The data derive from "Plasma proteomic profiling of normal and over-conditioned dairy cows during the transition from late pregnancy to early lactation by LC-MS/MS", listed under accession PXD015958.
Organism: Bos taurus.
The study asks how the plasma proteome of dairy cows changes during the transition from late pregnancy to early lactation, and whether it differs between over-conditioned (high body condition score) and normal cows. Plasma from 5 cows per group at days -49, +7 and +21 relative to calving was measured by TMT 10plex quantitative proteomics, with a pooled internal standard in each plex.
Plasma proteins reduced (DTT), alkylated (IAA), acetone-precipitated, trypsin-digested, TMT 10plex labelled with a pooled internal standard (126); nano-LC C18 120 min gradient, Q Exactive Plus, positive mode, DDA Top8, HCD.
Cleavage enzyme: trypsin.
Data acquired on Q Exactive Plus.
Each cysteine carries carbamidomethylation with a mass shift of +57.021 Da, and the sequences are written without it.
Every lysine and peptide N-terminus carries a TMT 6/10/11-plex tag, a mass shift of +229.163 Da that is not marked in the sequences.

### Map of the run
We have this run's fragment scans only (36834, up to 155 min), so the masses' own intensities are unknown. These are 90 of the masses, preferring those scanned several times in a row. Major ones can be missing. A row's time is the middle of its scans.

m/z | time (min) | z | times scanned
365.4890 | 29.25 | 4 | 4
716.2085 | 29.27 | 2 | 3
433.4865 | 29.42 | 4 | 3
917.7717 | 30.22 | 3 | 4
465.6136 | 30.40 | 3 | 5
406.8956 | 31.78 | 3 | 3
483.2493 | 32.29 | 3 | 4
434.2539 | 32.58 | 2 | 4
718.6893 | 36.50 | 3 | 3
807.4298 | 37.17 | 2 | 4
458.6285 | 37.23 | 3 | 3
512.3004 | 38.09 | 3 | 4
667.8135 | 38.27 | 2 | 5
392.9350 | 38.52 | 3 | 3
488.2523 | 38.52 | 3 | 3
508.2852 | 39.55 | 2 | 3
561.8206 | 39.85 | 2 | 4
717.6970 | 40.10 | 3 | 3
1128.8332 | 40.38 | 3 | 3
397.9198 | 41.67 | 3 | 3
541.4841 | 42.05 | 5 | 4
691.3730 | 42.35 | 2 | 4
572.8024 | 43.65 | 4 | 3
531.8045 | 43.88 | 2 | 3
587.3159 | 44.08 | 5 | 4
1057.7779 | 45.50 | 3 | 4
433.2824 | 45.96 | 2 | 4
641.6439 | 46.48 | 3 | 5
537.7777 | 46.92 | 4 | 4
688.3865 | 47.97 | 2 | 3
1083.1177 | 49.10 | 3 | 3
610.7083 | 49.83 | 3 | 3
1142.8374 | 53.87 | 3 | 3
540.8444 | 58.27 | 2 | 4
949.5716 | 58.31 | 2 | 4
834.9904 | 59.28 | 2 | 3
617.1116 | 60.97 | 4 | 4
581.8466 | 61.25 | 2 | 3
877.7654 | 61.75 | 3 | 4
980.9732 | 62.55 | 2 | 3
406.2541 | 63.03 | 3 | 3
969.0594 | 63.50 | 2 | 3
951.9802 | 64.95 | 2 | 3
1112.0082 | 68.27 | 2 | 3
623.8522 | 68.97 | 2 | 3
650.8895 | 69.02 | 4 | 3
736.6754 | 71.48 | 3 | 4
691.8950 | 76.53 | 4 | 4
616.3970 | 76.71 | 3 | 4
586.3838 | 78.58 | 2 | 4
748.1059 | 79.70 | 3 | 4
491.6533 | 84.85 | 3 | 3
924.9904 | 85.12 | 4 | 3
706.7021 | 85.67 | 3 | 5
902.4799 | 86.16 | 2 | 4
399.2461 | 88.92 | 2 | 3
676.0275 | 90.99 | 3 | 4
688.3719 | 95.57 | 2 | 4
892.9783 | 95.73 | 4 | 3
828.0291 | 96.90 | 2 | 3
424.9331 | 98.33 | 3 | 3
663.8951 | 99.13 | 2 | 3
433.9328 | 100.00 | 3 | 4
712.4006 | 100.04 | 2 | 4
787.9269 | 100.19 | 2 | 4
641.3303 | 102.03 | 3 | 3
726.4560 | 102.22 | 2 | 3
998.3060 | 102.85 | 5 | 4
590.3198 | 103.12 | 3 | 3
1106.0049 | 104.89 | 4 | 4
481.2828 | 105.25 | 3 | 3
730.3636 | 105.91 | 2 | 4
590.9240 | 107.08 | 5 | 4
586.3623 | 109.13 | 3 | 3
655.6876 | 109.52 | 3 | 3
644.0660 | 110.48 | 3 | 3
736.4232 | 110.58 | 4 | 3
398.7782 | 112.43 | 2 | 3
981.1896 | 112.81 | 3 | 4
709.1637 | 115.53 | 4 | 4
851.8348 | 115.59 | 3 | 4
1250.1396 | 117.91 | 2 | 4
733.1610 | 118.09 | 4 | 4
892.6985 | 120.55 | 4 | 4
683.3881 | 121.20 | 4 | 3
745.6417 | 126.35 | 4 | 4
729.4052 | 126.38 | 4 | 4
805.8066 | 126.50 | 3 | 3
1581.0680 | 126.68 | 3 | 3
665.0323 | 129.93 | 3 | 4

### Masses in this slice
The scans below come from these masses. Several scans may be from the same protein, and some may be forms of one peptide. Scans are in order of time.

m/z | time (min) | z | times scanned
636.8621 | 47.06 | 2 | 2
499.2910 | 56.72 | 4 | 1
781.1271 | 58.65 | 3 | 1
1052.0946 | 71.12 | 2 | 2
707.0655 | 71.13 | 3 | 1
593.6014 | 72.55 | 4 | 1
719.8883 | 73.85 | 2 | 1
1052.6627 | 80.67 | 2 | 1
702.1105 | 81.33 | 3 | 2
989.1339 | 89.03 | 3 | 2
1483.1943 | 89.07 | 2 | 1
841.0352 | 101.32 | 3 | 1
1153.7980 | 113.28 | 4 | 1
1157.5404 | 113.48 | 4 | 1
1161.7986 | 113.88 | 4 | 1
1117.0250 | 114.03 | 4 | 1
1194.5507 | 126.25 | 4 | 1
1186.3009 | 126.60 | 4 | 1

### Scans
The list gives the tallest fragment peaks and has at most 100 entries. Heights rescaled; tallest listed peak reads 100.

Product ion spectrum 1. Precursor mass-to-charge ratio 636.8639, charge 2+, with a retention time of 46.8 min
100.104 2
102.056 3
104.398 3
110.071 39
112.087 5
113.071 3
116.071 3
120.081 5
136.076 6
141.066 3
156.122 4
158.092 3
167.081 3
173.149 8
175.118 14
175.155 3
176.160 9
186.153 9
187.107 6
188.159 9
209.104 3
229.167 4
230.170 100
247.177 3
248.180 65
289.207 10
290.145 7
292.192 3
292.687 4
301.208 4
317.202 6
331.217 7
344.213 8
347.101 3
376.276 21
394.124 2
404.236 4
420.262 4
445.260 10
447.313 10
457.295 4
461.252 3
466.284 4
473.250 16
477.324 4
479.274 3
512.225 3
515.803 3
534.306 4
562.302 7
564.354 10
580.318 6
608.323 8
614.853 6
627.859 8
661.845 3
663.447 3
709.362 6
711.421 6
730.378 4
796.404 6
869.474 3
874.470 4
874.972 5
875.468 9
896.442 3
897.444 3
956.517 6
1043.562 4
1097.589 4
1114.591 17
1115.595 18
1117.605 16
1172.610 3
Annotation:
376.28 y1+ +K
477.32 y2+ +T
564.35 y3+ +S
711.42 y4+ +F
956.52 y7+ +SGT
317.20 b1+ +S
404.24 b2+ +S
461.25 b3+ +G
562.30 b4+ +T
709.36 b5+ +F
796.40 b6+ +S
897.44 b7+ +T
289.21 a1+
534.31 a4+
627.86 parent-H2O++
120.08 F immonium
230.17 tag ion
What it could be:
1) SSGTFSTK 99%

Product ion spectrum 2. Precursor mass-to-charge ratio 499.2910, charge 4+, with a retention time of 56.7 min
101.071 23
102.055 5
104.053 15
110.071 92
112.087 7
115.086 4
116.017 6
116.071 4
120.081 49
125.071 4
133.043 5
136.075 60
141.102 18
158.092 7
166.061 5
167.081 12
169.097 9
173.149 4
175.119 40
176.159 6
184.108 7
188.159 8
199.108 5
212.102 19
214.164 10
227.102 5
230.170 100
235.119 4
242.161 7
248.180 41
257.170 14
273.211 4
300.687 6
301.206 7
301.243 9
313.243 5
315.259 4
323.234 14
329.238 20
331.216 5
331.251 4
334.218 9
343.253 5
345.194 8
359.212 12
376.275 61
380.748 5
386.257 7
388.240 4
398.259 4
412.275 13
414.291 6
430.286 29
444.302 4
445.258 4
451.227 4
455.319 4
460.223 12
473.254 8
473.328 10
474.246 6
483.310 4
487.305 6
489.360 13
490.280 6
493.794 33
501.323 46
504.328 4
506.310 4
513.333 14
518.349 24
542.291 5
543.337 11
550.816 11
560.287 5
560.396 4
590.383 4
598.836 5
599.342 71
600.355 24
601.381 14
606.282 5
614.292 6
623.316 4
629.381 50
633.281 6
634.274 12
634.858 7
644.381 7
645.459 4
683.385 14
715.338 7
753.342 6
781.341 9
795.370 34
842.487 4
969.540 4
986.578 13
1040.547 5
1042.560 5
Annotation:
175.12 y1+ +R
645.46 y3+ +LK
323.23 y3++
380.75 y4++ +D
986.58 y6+ +PE
493.79 y6++
550.82 y7++ +N
599.34 y8++ +P
634.86 y9++ +A
683.39 y10++ +P
329.24 b1+ +V
430.29 b2+ +T
501.32 b3+ +A
629.38 b4+ +Q
158.09 y1-NH3+
412.28 b2-H2O+
483.31 b3-H2O+
301.24 a1+
473.33 a3+
601.38 a4+
101.07 Q immonium
102.06 E immonium
112.09 R-NH3 immonium
230.17 tag ion
What it could be:
1) VTAQPAPNPEDLKR 99%

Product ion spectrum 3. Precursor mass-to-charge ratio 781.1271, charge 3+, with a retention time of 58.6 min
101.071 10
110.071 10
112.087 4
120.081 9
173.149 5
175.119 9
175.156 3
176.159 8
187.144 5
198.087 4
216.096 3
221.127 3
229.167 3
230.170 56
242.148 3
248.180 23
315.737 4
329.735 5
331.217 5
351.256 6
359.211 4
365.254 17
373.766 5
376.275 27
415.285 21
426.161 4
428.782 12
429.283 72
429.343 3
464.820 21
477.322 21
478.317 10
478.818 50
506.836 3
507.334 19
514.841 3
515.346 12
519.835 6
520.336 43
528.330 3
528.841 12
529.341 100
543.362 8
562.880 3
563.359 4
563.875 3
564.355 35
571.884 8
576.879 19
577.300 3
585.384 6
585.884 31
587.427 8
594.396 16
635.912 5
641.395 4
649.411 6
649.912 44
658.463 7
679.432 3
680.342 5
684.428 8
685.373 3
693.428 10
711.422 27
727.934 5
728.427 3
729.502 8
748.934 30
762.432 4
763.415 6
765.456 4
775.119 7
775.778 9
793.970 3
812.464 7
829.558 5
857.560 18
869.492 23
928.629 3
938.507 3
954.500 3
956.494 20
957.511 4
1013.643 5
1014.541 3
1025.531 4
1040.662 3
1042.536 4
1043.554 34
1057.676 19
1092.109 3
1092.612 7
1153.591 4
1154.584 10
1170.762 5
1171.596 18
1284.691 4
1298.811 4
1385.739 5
Compared with scan 1, the neutral mass is about 1068.65 Da heavier. The peaks in common include that scan's y1+, y2+, y3+ and y4+.
Annotation:
376.28 y1+ +K
477.32 y2+ +T
564.36 y3+ +S
711.42 y4+ +F
812.46 y5+ +T
869.49 y6+ +G
1043.55 y8+ +SS
1284.69 y10+ +IQ
1385.74 y11+ +T
587.43 b1+ +K
658.46 b2+ +A
329.74 b2++
729.50 b3+ +A
365.25 b3++
857.56 b4+ +Q
429.28 b4++
478.82 b5++ +V
1057.68 b6+ +T
529.34 b6++
1170.76 b7+ +I
585.88 b7++
1298.81 b8+ +Q
649.91 b8++
693.43 b9++ +S
765.46 b11++ +SG
938.51 y7-H2O+
1154.58 y9-NH3+
577.30 y9-H2O++
520.34 b6-H2O++
576.88 b7-H2O++
641.40 b8-NH3++
684.43 b9-H2O++
727.93 b10-H2O++
728.43 b10-NH3++
775.12 parent-H2O+++
198.09 QS-H2O internal
216.10 QS internal
242.15 IQ internal
101.07 Q immonium
120.08 F immonium
230.17 tag ion
What it could be:
1) KAAQVTIQSSGTFSTK 99%

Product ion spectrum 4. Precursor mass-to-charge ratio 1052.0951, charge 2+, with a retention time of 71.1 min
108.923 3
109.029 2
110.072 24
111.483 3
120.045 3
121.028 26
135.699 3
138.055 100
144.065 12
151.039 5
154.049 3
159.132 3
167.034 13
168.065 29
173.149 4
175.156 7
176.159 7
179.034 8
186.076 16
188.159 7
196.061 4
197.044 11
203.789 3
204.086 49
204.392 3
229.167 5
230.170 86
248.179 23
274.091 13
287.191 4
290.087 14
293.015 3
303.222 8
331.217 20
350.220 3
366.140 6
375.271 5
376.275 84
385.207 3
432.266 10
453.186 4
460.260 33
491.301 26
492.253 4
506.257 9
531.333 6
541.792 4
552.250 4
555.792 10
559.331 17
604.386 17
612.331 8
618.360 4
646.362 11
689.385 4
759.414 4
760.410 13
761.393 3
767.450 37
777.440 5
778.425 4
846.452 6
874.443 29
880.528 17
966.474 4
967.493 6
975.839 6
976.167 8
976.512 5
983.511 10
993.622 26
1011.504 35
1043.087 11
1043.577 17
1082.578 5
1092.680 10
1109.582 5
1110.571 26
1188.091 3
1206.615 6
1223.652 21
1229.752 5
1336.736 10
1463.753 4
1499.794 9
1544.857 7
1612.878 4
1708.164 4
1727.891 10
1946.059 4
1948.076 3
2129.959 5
Annotation:
376.28 y1+ +K
491.30 y2+ +D
604.39 y3+ +L
767.45 y4+ +Y
880.53 y5+ +I
993.62 y6+ +L
1092.68 y7+ +V
1229.75 y8+ +H
1544.86 y11+ +SNN
331.22 b1+ +T
460.26 b2+ +E
559.33 b3+ +V
646.36 b4+ +S
760.41 b5+ +N
874.44 b6+ +N
1011.50 b7+ +H
506.26 b7++
1110.57 b8+ +V
555.79 b8++
1223.65 b9+ +L
612.33 b9++
1336.74 b10+ +I
1499.79 b11+ +Y
1612.88 b12+ +L
1727.89 b13+ +D
1206.62 b9-NH3+
303.22 a1+
432.27 a2+
531.33 a3+
846.45 a6+
983.51 a7+
1082.58 a8+
1043.09 parent-H2O++
1043.58 parent-NH3++
350.22 HVL internal
453.19 SNNH internal
110.07 H immonium
230.17 tag ion
What it could be:
1) TEVSNNHVLIYLDK 99%

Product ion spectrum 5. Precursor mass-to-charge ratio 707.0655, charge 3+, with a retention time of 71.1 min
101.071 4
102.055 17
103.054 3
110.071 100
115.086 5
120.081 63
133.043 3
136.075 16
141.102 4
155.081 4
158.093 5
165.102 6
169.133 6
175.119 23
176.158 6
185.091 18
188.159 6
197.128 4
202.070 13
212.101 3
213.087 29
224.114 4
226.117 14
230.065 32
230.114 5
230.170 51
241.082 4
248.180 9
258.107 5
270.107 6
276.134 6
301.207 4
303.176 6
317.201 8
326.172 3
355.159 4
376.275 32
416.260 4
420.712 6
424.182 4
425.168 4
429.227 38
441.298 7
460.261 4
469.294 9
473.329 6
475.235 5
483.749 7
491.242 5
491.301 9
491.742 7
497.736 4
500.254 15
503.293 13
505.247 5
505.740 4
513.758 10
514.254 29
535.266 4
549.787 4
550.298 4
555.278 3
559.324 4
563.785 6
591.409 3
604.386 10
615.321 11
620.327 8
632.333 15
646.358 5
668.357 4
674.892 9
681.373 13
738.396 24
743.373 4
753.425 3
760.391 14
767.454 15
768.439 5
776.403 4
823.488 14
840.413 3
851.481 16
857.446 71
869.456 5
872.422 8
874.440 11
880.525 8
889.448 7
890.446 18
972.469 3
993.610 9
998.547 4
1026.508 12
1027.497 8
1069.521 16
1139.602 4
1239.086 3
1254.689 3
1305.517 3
Compared with scan 4, the neutral mass is about 16.00 Da heavier. Recurring here: scan 4's b4+, b6+, y1+, y2+, y3+, y4+, y5+ and y6+. Shifted by that mass, divided by the ion's charge: scan 4's b7+ to 1027.50, b7++ to 514.25, b8++ to 563.79, b9++ to 620.33.
Annotation:
376.28 y1+ +K
491.30 y2+ +D
604.39 y3+ +L
767.45 y4+ +Y
880.53 y5+ +I
993.61 y6+ +L
460.26 b2+ +TE
559.32 b3+ +V
646.36 b4+ +S
760.39 b5+ +N
874.44 b6+ +N
1027.50 b7+ +H[Oxidation]
514.25 b7++
563.79 b8++ +V
620.33 b9++ +L
743.37 b5-NH3+
505.25 b7-H2O++
505.74 b7-NH3++
555.28 b8-NH3++
668.36 b10-NH3++
102.06 E immonium
110.07 H immonium
136.08 Y immonium
230.17 tag ion
What it could be:
1) TEVSNNH[Oxidation]VLIYLDK 70%

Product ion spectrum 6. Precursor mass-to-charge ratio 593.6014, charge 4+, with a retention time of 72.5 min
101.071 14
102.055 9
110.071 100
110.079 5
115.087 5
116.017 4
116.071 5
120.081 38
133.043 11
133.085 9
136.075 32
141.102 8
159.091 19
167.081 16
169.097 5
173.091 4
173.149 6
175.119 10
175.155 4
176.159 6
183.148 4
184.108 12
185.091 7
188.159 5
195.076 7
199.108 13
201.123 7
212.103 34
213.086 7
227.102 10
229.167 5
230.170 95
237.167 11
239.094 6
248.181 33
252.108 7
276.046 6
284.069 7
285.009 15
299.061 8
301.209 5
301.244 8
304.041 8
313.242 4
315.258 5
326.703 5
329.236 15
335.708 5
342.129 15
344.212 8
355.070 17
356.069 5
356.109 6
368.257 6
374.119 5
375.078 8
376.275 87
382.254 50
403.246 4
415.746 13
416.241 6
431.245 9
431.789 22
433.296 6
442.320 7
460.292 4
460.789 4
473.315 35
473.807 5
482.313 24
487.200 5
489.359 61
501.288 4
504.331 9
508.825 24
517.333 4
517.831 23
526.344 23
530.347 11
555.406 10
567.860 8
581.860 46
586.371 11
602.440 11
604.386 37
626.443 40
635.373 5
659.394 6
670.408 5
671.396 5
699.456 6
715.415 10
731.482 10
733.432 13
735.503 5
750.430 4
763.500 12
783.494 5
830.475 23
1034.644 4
Annotation:
376.28 y1+ +K
489.36 y2+ +L
604.39 y3+ +D
733.43 y4+ +E
830.48 y5+ +P
415.75 y5++
329.24 b1+ +V
442.32 b2+ +I
555.41 b3+ +L
626.44 b4+ +A
763.50 b5+ +H
382.25 b5++
431.79 b6++ +V
482.31 b7++ +T
517.83 b8++ +A
581.86 b9++ +Q
586.37 y3-H2O+
715.42 y4-H2O+
508.83 b8-H2O++
301.24 a1+
735.50 a5+
141.10 PA-CO internal
169.10 PA internal
173.09 TA internal
184.11 PN-CO internal
199.11 PE-CO internal
201.12 VT internal
212.10 PN internal
227.10 PE internal
342.13 PED internal
101.07 Q immonium
102.06 E immonium
110.07 H immonium
230.17 tag ion
What it could be:
1) VILAHVTAQPAPNPEDLK 99%

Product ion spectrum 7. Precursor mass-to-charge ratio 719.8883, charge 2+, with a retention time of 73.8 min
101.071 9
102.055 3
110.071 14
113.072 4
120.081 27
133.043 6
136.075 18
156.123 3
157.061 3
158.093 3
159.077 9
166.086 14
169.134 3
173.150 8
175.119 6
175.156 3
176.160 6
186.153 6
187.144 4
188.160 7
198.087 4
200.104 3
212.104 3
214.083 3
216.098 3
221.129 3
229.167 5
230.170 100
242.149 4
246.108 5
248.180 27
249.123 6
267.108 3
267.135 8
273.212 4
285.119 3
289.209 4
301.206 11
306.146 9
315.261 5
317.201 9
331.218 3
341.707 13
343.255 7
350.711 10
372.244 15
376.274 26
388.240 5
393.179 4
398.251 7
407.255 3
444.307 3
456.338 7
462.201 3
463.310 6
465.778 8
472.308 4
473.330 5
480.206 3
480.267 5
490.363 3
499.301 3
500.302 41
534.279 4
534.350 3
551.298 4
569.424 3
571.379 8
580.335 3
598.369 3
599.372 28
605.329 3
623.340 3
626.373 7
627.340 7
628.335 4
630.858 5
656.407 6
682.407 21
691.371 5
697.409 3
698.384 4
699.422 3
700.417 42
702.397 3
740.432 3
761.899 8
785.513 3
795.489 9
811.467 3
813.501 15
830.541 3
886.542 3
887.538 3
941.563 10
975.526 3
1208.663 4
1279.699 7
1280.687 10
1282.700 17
Annotation:
166.09 y1+ +F
267.14 y2+ +T
301.21 b1+ +A
372.24 b2+ +A
500.30 b3+ +Q
599.37 b4+ +V
700.42 b5+ +T
813.50 b6+ +I
941.56 b7+ +Q
249.12 y2-H2O+
306.15 y3-H2O+
393.18 y4-H2O+
480.21 y5-H2O+
682.41 b5-H2O+
795.49 b6-H2O+
273.21 a1+
472.31 a3+
571.38 a4+
246.11 SGT internal
101.07 Q immonium
120.08 F immonium
230.17 tag ion
What it could be:
1) AAQVTIQSSGTF 99%

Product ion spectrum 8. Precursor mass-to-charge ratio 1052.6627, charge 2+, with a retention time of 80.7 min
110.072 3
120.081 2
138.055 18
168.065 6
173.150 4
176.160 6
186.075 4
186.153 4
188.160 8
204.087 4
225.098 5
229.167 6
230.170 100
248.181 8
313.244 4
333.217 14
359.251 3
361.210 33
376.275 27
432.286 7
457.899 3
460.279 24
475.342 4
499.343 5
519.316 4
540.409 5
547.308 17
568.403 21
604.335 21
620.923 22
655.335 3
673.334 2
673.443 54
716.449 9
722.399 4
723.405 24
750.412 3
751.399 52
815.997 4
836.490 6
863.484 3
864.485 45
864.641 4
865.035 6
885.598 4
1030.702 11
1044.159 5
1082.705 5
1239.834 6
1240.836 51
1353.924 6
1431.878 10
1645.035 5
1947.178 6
Annotation:
376.28 y1+ +K
475.34 y2+ +V
673.44 y4+ +PT
1030.70 y5+ +K
1240.84 y7+ +PL
620.92 y7++
1353.92 y8+ +I
1645.04 y11+ +SGF
361.21 b1+ +M
460.28 b2+ +V
547.31 b3+ +S
604.34 b4+ +G
751.40 b5+ +F
864.49 b6+ +I
1431.88 b9+ +PLK
716.45 b9++
865.04 b12++ +PTV
359.25 y1-NH3+
333.22 a1+
432.29 a2+
519.32 a3+
723.41 a5+
836.49 a6+
1044.16 parent-NH3++
568.40 PLK internal
120.08 F immonium
230.17 tag ion
What it could be:
1) MVSGFIPLKPTVK 99%

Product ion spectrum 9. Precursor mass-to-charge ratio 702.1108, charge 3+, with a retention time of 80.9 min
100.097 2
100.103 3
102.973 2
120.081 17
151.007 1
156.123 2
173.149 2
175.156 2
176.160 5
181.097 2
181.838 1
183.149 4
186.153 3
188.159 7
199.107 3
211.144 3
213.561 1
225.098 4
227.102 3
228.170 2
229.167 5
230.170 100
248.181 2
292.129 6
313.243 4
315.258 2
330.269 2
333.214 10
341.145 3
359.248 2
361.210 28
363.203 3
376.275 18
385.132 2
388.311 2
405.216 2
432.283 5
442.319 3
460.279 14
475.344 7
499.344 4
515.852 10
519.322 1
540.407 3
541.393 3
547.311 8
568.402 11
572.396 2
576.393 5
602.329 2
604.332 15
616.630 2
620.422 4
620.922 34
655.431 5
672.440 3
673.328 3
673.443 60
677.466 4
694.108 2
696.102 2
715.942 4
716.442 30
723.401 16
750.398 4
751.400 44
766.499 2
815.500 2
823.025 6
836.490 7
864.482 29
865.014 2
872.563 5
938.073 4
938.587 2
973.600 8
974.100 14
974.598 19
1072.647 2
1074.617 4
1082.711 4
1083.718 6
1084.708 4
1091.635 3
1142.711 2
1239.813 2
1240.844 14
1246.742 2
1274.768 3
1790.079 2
The same neutral mass as scan 8, at another charge and at about the same time. Recurring here: scan 8's b5+, b6+, b9++, y1+, y2+, y4+, y7+ and y7++.
Annotation:
376.28 y1+ +K
475.34 y2+ +V
576.39 y3+ +T
673.44 y4+ +P
515.85 y5++ +K
572.40 y6++ +L
1240.84 y7+ +P
620.92 y7++
677.47 y8++ +I
823.03 y11++ +SGF
872.56 y12++ +V
361.21 b1+ +M
460.28 b2+ +V
547.31 b3+ +S
604.33 b4+ +G
751.40 b5+ +F
864.48 b6+ +I
1074.62 b8+ +PL
716.44 b9++ +K
815.50 b11++ +PT
359.25 y1-NH3+
655.43 y4-H2O+
333.21 a1+
432.28 a2+
723.40 a5+
836.49 a6+
696.10 parent-H2O+++
181.10 PT-H2O internal
183.15 IP-CO internal
199.11 PT internal
211.14 IP internal
292.13 SGF internal
568.40 PLK internal
766.50 PLKPT internal
120.08 F immonium
230.17 tag ion
What it could be:
1) MVSGFIPLKPTVK 99%

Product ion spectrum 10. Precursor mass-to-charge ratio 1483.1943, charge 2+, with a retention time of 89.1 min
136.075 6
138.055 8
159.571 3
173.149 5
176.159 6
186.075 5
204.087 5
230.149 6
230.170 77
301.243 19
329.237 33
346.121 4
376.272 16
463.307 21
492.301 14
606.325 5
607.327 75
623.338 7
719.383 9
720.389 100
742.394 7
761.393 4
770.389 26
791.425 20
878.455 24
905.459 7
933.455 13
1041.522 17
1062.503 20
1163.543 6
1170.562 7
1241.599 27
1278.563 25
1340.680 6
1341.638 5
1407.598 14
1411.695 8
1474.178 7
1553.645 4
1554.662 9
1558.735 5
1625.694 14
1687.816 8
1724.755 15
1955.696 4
Annotation:
376.27 y1+ +K
463.31 y2+ +S
623.34 y3+ +C
720.39 y4+ +P
791.43 y5+ +A
878.46 y6+ +S
1041.52 y7+ +Y
1170.56 y8+ +E
1241.60 y9+ +A
1340.68 y10+ +V
1411.70 y11+ +A
1687.82 y13+ +EF
329.24 b1+ +V
492.30 b2+ +Y
607.33 b3+ +D
770.39 b4+ +Y
933.46 b5+ +Y
1062.50 b6+ +E
1163.54 b7+ +T
1278.56 b8+ +D
1407.60 b9+ +E
1554.66 b10+ +F
301.24 a1+
742.39 a4+
905.46 a5+
1474.18 parent-H2O++
346.12 ETD internal
136.08 Y immonium
230.17 tag ion
What it could be:
1) VYDYYETDEFAVAEYSAPCSK 99%

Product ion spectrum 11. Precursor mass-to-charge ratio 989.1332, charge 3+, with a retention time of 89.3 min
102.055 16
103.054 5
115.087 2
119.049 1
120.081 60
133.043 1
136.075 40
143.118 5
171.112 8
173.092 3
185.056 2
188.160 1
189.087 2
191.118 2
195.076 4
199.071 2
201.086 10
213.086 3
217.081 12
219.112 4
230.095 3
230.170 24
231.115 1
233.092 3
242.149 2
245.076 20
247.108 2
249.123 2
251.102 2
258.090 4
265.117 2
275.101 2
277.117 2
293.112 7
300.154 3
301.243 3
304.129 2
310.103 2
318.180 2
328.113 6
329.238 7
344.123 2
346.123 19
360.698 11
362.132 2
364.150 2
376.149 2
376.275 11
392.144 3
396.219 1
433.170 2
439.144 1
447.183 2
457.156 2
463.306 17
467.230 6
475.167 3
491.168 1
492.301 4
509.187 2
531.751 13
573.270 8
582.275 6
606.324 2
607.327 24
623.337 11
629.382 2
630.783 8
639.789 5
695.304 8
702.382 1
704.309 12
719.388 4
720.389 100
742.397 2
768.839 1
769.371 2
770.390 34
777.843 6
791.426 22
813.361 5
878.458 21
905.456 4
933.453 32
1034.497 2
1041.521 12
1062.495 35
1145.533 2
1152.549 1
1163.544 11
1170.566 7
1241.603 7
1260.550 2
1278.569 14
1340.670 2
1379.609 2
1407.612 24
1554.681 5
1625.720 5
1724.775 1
Same neutral mass as scan 10, at another charge and at about the same time. Recurring here: scan 10's y3+, y4+, y5+, y6+, y7+, y8+, y9+ and y10+.
Annotation:
376.28 y1+ +K
463.31 y2+ +S
623.34 y3+ +C
720.39 y4+ +P
360.70 y4++
791.43 y5+ +A
396.22 y5++
878.46 y6+ +S
1041.52 y7+ +Y
1170.57 y8+ +E
1241.60 y9+ +A
1340.67 y10+ +V
329.24 b1+ +V
492.30 b2+ +Y
607.33 b3+ +D
770.39 b4+ +Y
933.45 b5+ +Y
1062.50 b6+ +E
1163.54 b7+ +T
1278.57 b8+ +D
1407.61 b9+ +E
1554.68 b10+ +F
1625.72 b11+ +A
1724.78 b12+ +V
702.38 y4-H2O+
1152.55 y8-H2O+
1145.53 b7-H2O+
1260.55 b8-H2O+
301.24 a1+
742.40 a4+
905.46 a5+
1034.50 a6+
1379.61 a9+
143.12 AV-CO internal
171.11 AV internal
173.09 AE-CO internal
189.09 TD-CO internal
191.12 FA-CO internal
199.07 TD-H2O internal
201.09 AE internal
217.08 TD internal
219.11 FA internal
230.10 PC-CO internal
233.09 YS-H2O internal
242.15 AVA internal
245.08 DE internal
249.12 EF-CO internal
251.10 YS internal
258.09 PC internal
265.12 YE-CO internal
275.10 YE-H2O internal
277.12 EF internal
293.11 YE internal
300.15 VAE internal
318.18 FAV internal
328.11 ETD-H2O internal
346.12 ETD internal
364.15 AEY internal
392.14 DEF internal
475.17 ETDE internal
509.19 YETD internal
102.06 E immonium
120.08 F immonium
133.04 C(cam) immonium
136.08 Y immonium
230.17 tag ion
What it could be:
1) VYDYYETDEFAVAEYSAPCSK 99%

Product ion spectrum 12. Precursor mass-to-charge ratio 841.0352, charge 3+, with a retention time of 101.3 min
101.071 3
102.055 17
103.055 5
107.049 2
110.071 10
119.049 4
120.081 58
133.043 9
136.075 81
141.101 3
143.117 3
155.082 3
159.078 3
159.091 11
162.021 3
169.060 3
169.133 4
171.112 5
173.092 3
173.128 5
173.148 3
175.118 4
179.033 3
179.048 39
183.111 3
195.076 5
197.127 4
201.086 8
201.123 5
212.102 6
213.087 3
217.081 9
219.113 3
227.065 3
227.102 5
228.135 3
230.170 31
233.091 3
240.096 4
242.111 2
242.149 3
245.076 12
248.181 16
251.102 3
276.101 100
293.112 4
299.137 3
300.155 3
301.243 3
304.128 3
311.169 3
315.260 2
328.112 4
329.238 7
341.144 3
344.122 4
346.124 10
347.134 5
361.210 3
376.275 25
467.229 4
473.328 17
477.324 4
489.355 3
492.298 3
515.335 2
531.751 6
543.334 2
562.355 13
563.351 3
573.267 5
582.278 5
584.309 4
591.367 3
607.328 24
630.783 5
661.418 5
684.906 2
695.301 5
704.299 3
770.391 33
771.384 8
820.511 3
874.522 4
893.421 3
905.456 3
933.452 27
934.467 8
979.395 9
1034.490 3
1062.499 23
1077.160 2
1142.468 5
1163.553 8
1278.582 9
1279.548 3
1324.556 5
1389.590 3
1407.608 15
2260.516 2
Against scan 10, the neutral mass is about 444.29 Da lighter. Recurring here: that scan's b2+, b3+, b4+, b5+, b6+, b7+, b8+ and b9+. Moved by the same mass: scan 10's y3+ to 179.05 (y1+ here), y4+ to 276.10 (y2+ here), y5+ to 347.13 (y3+ here).
Annotation:
179.05 y1+ +C
276.10 y2+ +P
347.13 y3+ +A
329.24 b1+ +V
492.30 b2+ +Y
607.33 b3+ +D
770.39 b4+ +Y
933.45 b5+ +Y
1062.50 b6+ +E
1163.55 b7+ +T
1278.58 b8+ +D
1407.61 b9+ +E
1389.59 b9-H2O+
301.24 a1+
905.46 a5+
143.12 AV-CO internal
159.08 SA internal
171.11 AV internal
173.09 AE-CO internal
201.09 AE internal
217.08 TD internal
219.11 FA internal
227.07 DE-H2O internal
233.09 YS-H2O internal
242.15 AVA internal
245.08 DE internal
251.10 YS internal
293.11 YE internal
300.16 VAE internal
328.11 ETD-H2O internal
346.12 ETD internal
102.06 E immonium
120.08 F immonium
133.04 C(cam) immonium
136.08 Y immonium
230.17 tag ion
What it could be:
1) VYDYYETDEFAVAEYSAPC 99%

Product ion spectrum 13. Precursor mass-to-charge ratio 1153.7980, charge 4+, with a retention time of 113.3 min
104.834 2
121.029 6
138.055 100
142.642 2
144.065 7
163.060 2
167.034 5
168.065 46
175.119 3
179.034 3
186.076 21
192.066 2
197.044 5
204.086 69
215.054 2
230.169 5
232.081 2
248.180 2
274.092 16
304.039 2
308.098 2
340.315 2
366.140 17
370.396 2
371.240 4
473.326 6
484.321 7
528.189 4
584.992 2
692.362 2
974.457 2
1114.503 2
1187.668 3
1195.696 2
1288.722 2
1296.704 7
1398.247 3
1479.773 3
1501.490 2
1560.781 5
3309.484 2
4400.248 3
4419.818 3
Annotation:
175.12 y1+ +R
371.24 y3+ +PV
484.32 y4+ +I
1187.67 y10+
1288.72 y11+ +T
138.06 ox HexNAc fragment
144.07 ox HexNAc fragment
168.07 ox HexNAc-2H2O
186.08 ox HexNAc-H2O
204.09 ox HexNAc
366.14 ox HexHexNAc
528.19 ox Hex2HexNAc
1296.70 Y1++
1398.25 Y2++
230.17 tag ion
What it could be:
1) VTNETLTLTFTVLQDIPVR, glycosylated (about 2223 Da of glycan, composition uncertain) 90%

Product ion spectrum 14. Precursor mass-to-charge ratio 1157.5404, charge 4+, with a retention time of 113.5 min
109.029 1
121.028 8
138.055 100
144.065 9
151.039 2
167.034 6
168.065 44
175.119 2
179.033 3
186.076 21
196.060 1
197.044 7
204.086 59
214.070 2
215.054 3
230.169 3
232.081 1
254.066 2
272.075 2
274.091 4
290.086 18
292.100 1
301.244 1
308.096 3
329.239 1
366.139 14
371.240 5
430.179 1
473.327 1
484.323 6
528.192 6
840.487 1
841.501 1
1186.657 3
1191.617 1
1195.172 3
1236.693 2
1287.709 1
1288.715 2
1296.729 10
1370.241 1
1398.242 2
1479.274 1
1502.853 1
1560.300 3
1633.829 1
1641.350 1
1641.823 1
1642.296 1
Annotation:
175.12 y1+ +R
371.24 y3+ +PV
484.32 y4+ +I
840.49 y7+ +LQD
1288.72 y11+
1502.85 y13+ +TL
329.24 b1+ +V
301.24 a1+
138.06 ox HexNAc fragment
144.07 ox HexNAc fragment
168.07 ox HexNAc-2H2O
186.08 ox HexNAc-H2O
204.09 ox HexNAc
274.09 ox NeuAc-H2O
292.10 ox NeuAc
366.14 ox HexHexNAc
528.19 ox Hex2HexNAc
1195.17 Y0++
1296.73 Y1++
1479.27 Y3++
1560.30 Y4++
1641.35 Y5++
230.17 tag ion
What it could be:
1) VTNETLTLTFTVLQDIPVR carrying about 2238 Da of N-glycan of unsettled composition 90%

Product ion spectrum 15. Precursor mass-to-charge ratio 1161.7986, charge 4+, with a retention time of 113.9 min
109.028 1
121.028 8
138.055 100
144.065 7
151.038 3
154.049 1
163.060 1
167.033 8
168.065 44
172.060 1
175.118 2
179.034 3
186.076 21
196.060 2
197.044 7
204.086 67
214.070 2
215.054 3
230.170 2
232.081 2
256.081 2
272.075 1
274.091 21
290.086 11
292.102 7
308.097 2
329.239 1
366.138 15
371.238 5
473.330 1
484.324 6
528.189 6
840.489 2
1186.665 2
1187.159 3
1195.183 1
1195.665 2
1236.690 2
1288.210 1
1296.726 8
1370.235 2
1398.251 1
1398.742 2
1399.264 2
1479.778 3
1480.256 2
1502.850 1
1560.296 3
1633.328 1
Annotation:
175.12 y1+ +R
371.24 y3+ +PV
484.32 y4+ +I
840.49 y7+ +LQD
1502.85 y13+
329.24 b1+ +V
138.06 ox HexNAc fragment
144.07 ox HexNAc fragment
168.07 ox HexNAc-2H2O
186.08 ox HexNAc-H2O
204.09 ox HexNAc
290.09 ox NeuGc-H2O
308.10 ox NeuGc
366.14 ox HexHexNAc
528.19 ox Hex2HexNAc
1195.18 Y0++
1398.25 Y2++
1560.30 Y4++
230.17 tag ion
1398.74 Y2++ isotope
What it could be:
1) VTNETLTLTFTVLQDIPVR carrying about 2254 Da of N-glycan of unsettled composition, taking the precursor as the M+1 isotope peak 90%

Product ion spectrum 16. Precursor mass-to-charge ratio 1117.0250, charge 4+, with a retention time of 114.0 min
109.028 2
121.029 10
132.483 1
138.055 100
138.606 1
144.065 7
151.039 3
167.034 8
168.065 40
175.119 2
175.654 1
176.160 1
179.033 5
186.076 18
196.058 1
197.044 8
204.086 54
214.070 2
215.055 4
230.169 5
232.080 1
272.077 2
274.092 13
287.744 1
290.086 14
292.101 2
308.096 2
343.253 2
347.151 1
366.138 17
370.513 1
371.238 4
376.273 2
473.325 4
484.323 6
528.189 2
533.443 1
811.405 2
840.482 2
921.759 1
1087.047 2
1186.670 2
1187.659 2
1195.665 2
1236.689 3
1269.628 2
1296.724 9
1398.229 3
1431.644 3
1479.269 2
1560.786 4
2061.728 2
Annotation:
175.12 y1+ +R
371.24 y3+ +PV
484.32 y4+ +I
840.48 y7+ +LQD
1187.66 y10+ +FTV
138.06 ox HexNAc fragment
144.07 ox HexNAc fragment
168.07 ox HexNAc-2H2O
186.08 ox HexNAc-H2O
204.09 ox HexNAc
274.09 ox NeuAc-H2O
292.10 ox NeuAc
366.14 ox HexHexNAc
528.19 ox Hex2HexNAc
1296.72 Y1++
1479.27 Y3++
230.17 tag ion
What it could be:
1) VTNETLTLTFTVLQDIPVR plus an N-glycan near 2076 Da; its composition is open 90%

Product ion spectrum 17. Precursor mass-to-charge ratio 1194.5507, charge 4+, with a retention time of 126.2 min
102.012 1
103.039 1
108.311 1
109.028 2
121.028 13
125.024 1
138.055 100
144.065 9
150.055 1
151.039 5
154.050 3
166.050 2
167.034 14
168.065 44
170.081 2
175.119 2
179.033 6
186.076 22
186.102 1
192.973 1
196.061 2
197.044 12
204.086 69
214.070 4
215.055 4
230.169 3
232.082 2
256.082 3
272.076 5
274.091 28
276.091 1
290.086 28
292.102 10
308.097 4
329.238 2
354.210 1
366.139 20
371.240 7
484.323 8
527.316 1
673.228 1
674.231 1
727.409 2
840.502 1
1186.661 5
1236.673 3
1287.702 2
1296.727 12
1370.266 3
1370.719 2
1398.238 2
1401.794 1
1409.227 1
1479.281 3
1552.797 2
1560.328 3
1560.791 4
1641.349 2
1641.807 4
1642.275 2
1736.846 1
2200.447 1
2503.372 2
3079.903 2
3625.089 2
Annotation:
175.12 y1+ +R
371.24 y3+ +PV
484.32 y4+ +I
727.41 y6+ +QD
840.50 y7+ +L
1401.79 y12+
329.24 b1+ +V
354.21 y3-NH3+
138.06 ox HexNAc fragment
144.07 ox HexNAc fragment
168.07 ox HexNAc-2H2O
186.08 ox HexNAc-H2O
204.09 ox HexNAc
366.14 ox HexHexNAc
1296.73 Y1++
1479.28 Y3++
1560.33 Y4++
1641.35 Y5++
230.17 tag ion
What it could be:
1) VTNETLTLTFTVLQDIPVR, glycosylated (about 2385 Da of glycan, composition uncertain), taking the precursor as the M+1 isotope peak 90%

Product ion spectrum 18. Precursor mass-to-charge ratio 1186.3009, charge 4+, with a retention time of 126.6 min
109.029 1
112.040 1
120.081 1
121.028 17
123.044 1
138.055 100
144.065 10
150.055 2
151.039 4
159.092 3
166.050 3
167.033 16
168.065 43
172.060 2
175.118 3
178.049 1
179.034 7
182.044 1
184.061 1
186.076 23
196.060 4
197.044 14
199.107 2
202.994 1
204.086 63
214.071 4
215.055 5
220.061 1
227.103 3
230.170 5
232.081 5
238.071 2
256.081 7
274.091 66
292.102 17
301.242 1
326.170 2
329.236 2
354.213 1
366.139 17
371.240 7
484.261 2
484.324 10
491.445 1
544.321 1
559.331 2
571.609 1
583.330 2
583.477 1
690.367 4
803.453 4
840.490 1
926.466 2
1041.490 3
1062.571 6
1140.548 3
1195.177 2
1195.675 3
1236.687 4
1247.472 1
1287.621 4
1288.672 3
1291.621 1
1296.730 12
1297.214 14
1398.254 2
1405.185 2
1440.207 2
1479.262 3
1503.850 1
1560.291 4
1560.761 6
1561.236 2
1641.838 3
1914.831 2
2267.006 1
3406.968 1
Annotation:
175.12 y1+ +R
371.24 y3+ +PV
484.32 y4+ +I
840.49 y7+ +LQD
329.24 b1+ +V
544.32 b3+ +TN
354.21 y3-NH3+
301.24 a1+
138.06 ox HexNAc fragment
144.07 ox HexNAc fragment
168.07 ox HexNAc-2H2O
186.08 ox HexNAc-H2O
204.09 ox HexNAc
366.14 ox HexHexNAc
1195.18 Y0++
1296.73 Y1++
1398.25 Y2++
1479.26 Y3++
1560.29 Y4++
326.17 DIP internal
120.08 F immonium
230.17 tag ion
1195.68 Y0++ isotope
What it could be:
1) VTNETLTLTFTVLQDIPVR plus an N-glycan near 2353 Da; its composition is open 90%

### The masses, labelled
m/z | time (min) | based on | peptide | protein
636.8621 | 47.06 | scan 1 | SSGTFSTK | A2M
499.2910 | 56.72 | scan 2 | VTAQPAPNPEDLKR | A2M
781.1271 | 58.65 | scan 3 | KAAQVTIQSSGTFSTK | A2M
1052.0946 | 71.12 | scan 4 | TEVSNNHVLIYLDK | A2M
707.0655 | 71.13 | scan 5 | TEVSNNH[Oxidation]VLIYLDK (uncertain) | A2M, if the peptide is right
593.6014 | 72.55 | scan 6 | VILAHVTAQPAPNPEDLK | A2M
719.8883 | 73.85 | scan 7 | AAQVTIQSSGTF | A2M
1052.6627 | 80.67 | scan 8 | MVSGFIPLKPTVK | A2M
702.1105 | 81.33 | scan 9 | MVSGFIPLKPTVK | A2M
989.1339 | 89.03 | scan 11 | VYDYYETDEFAVAEYSAPCSK | A2M
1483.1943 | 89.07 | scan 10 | VYDYYETDEFAVAEYSAPCSK | A2M
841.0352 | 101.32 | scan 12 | VYDYYETDEFAVAEYSAPC | A2M
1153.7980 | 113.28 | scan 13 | VTNETLTLTFTVLQDIPVR with an N-glycan of about 2223 Da, composition not settled | A2M
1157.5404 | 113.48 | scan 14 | VTNETLTLTFTVLQDIPVR plus an N-glycan near 2238 Da; its composition is open | A2M
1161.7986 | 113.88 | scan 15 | VTNETLTLTFTVLQDIPVR carrying about 2254 Da of N-glycan of unsettled composition, taking the precursor as the M+1 isotope peak | A2M
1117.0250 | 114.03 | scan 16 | VTNETLTLTFTVLQDIPVR, glycosylated (about 2076 Da of glycan, composition uncertain) | A2M
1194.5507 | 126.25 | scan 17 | VTNETLTLTFTVLQDIPVR with an N-glycan of about 2385 Da, composition not settled, taking the precursor as the M+1 isotope peak | A2M
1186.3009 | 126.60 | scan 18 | VTNETLTLTFTVLQDIPVR, glycosylated (about 2353 Da of glycan, composition uncertain) | A2M

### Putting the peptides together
- Scans 1, 2, 3, 4, 6, 7, 8, 9, 10, 11, 12, 13, 14, 15, 16, 17 and 18: 10 peptides of Alpha-2-macroglobulin (A2M, Q7SIH1). These scans cover residues 1249-1267, 1311-1326, 1422-1434, 1444-1476 and 1485-1505 of its 1510 residues. Scan 5 may belong here too.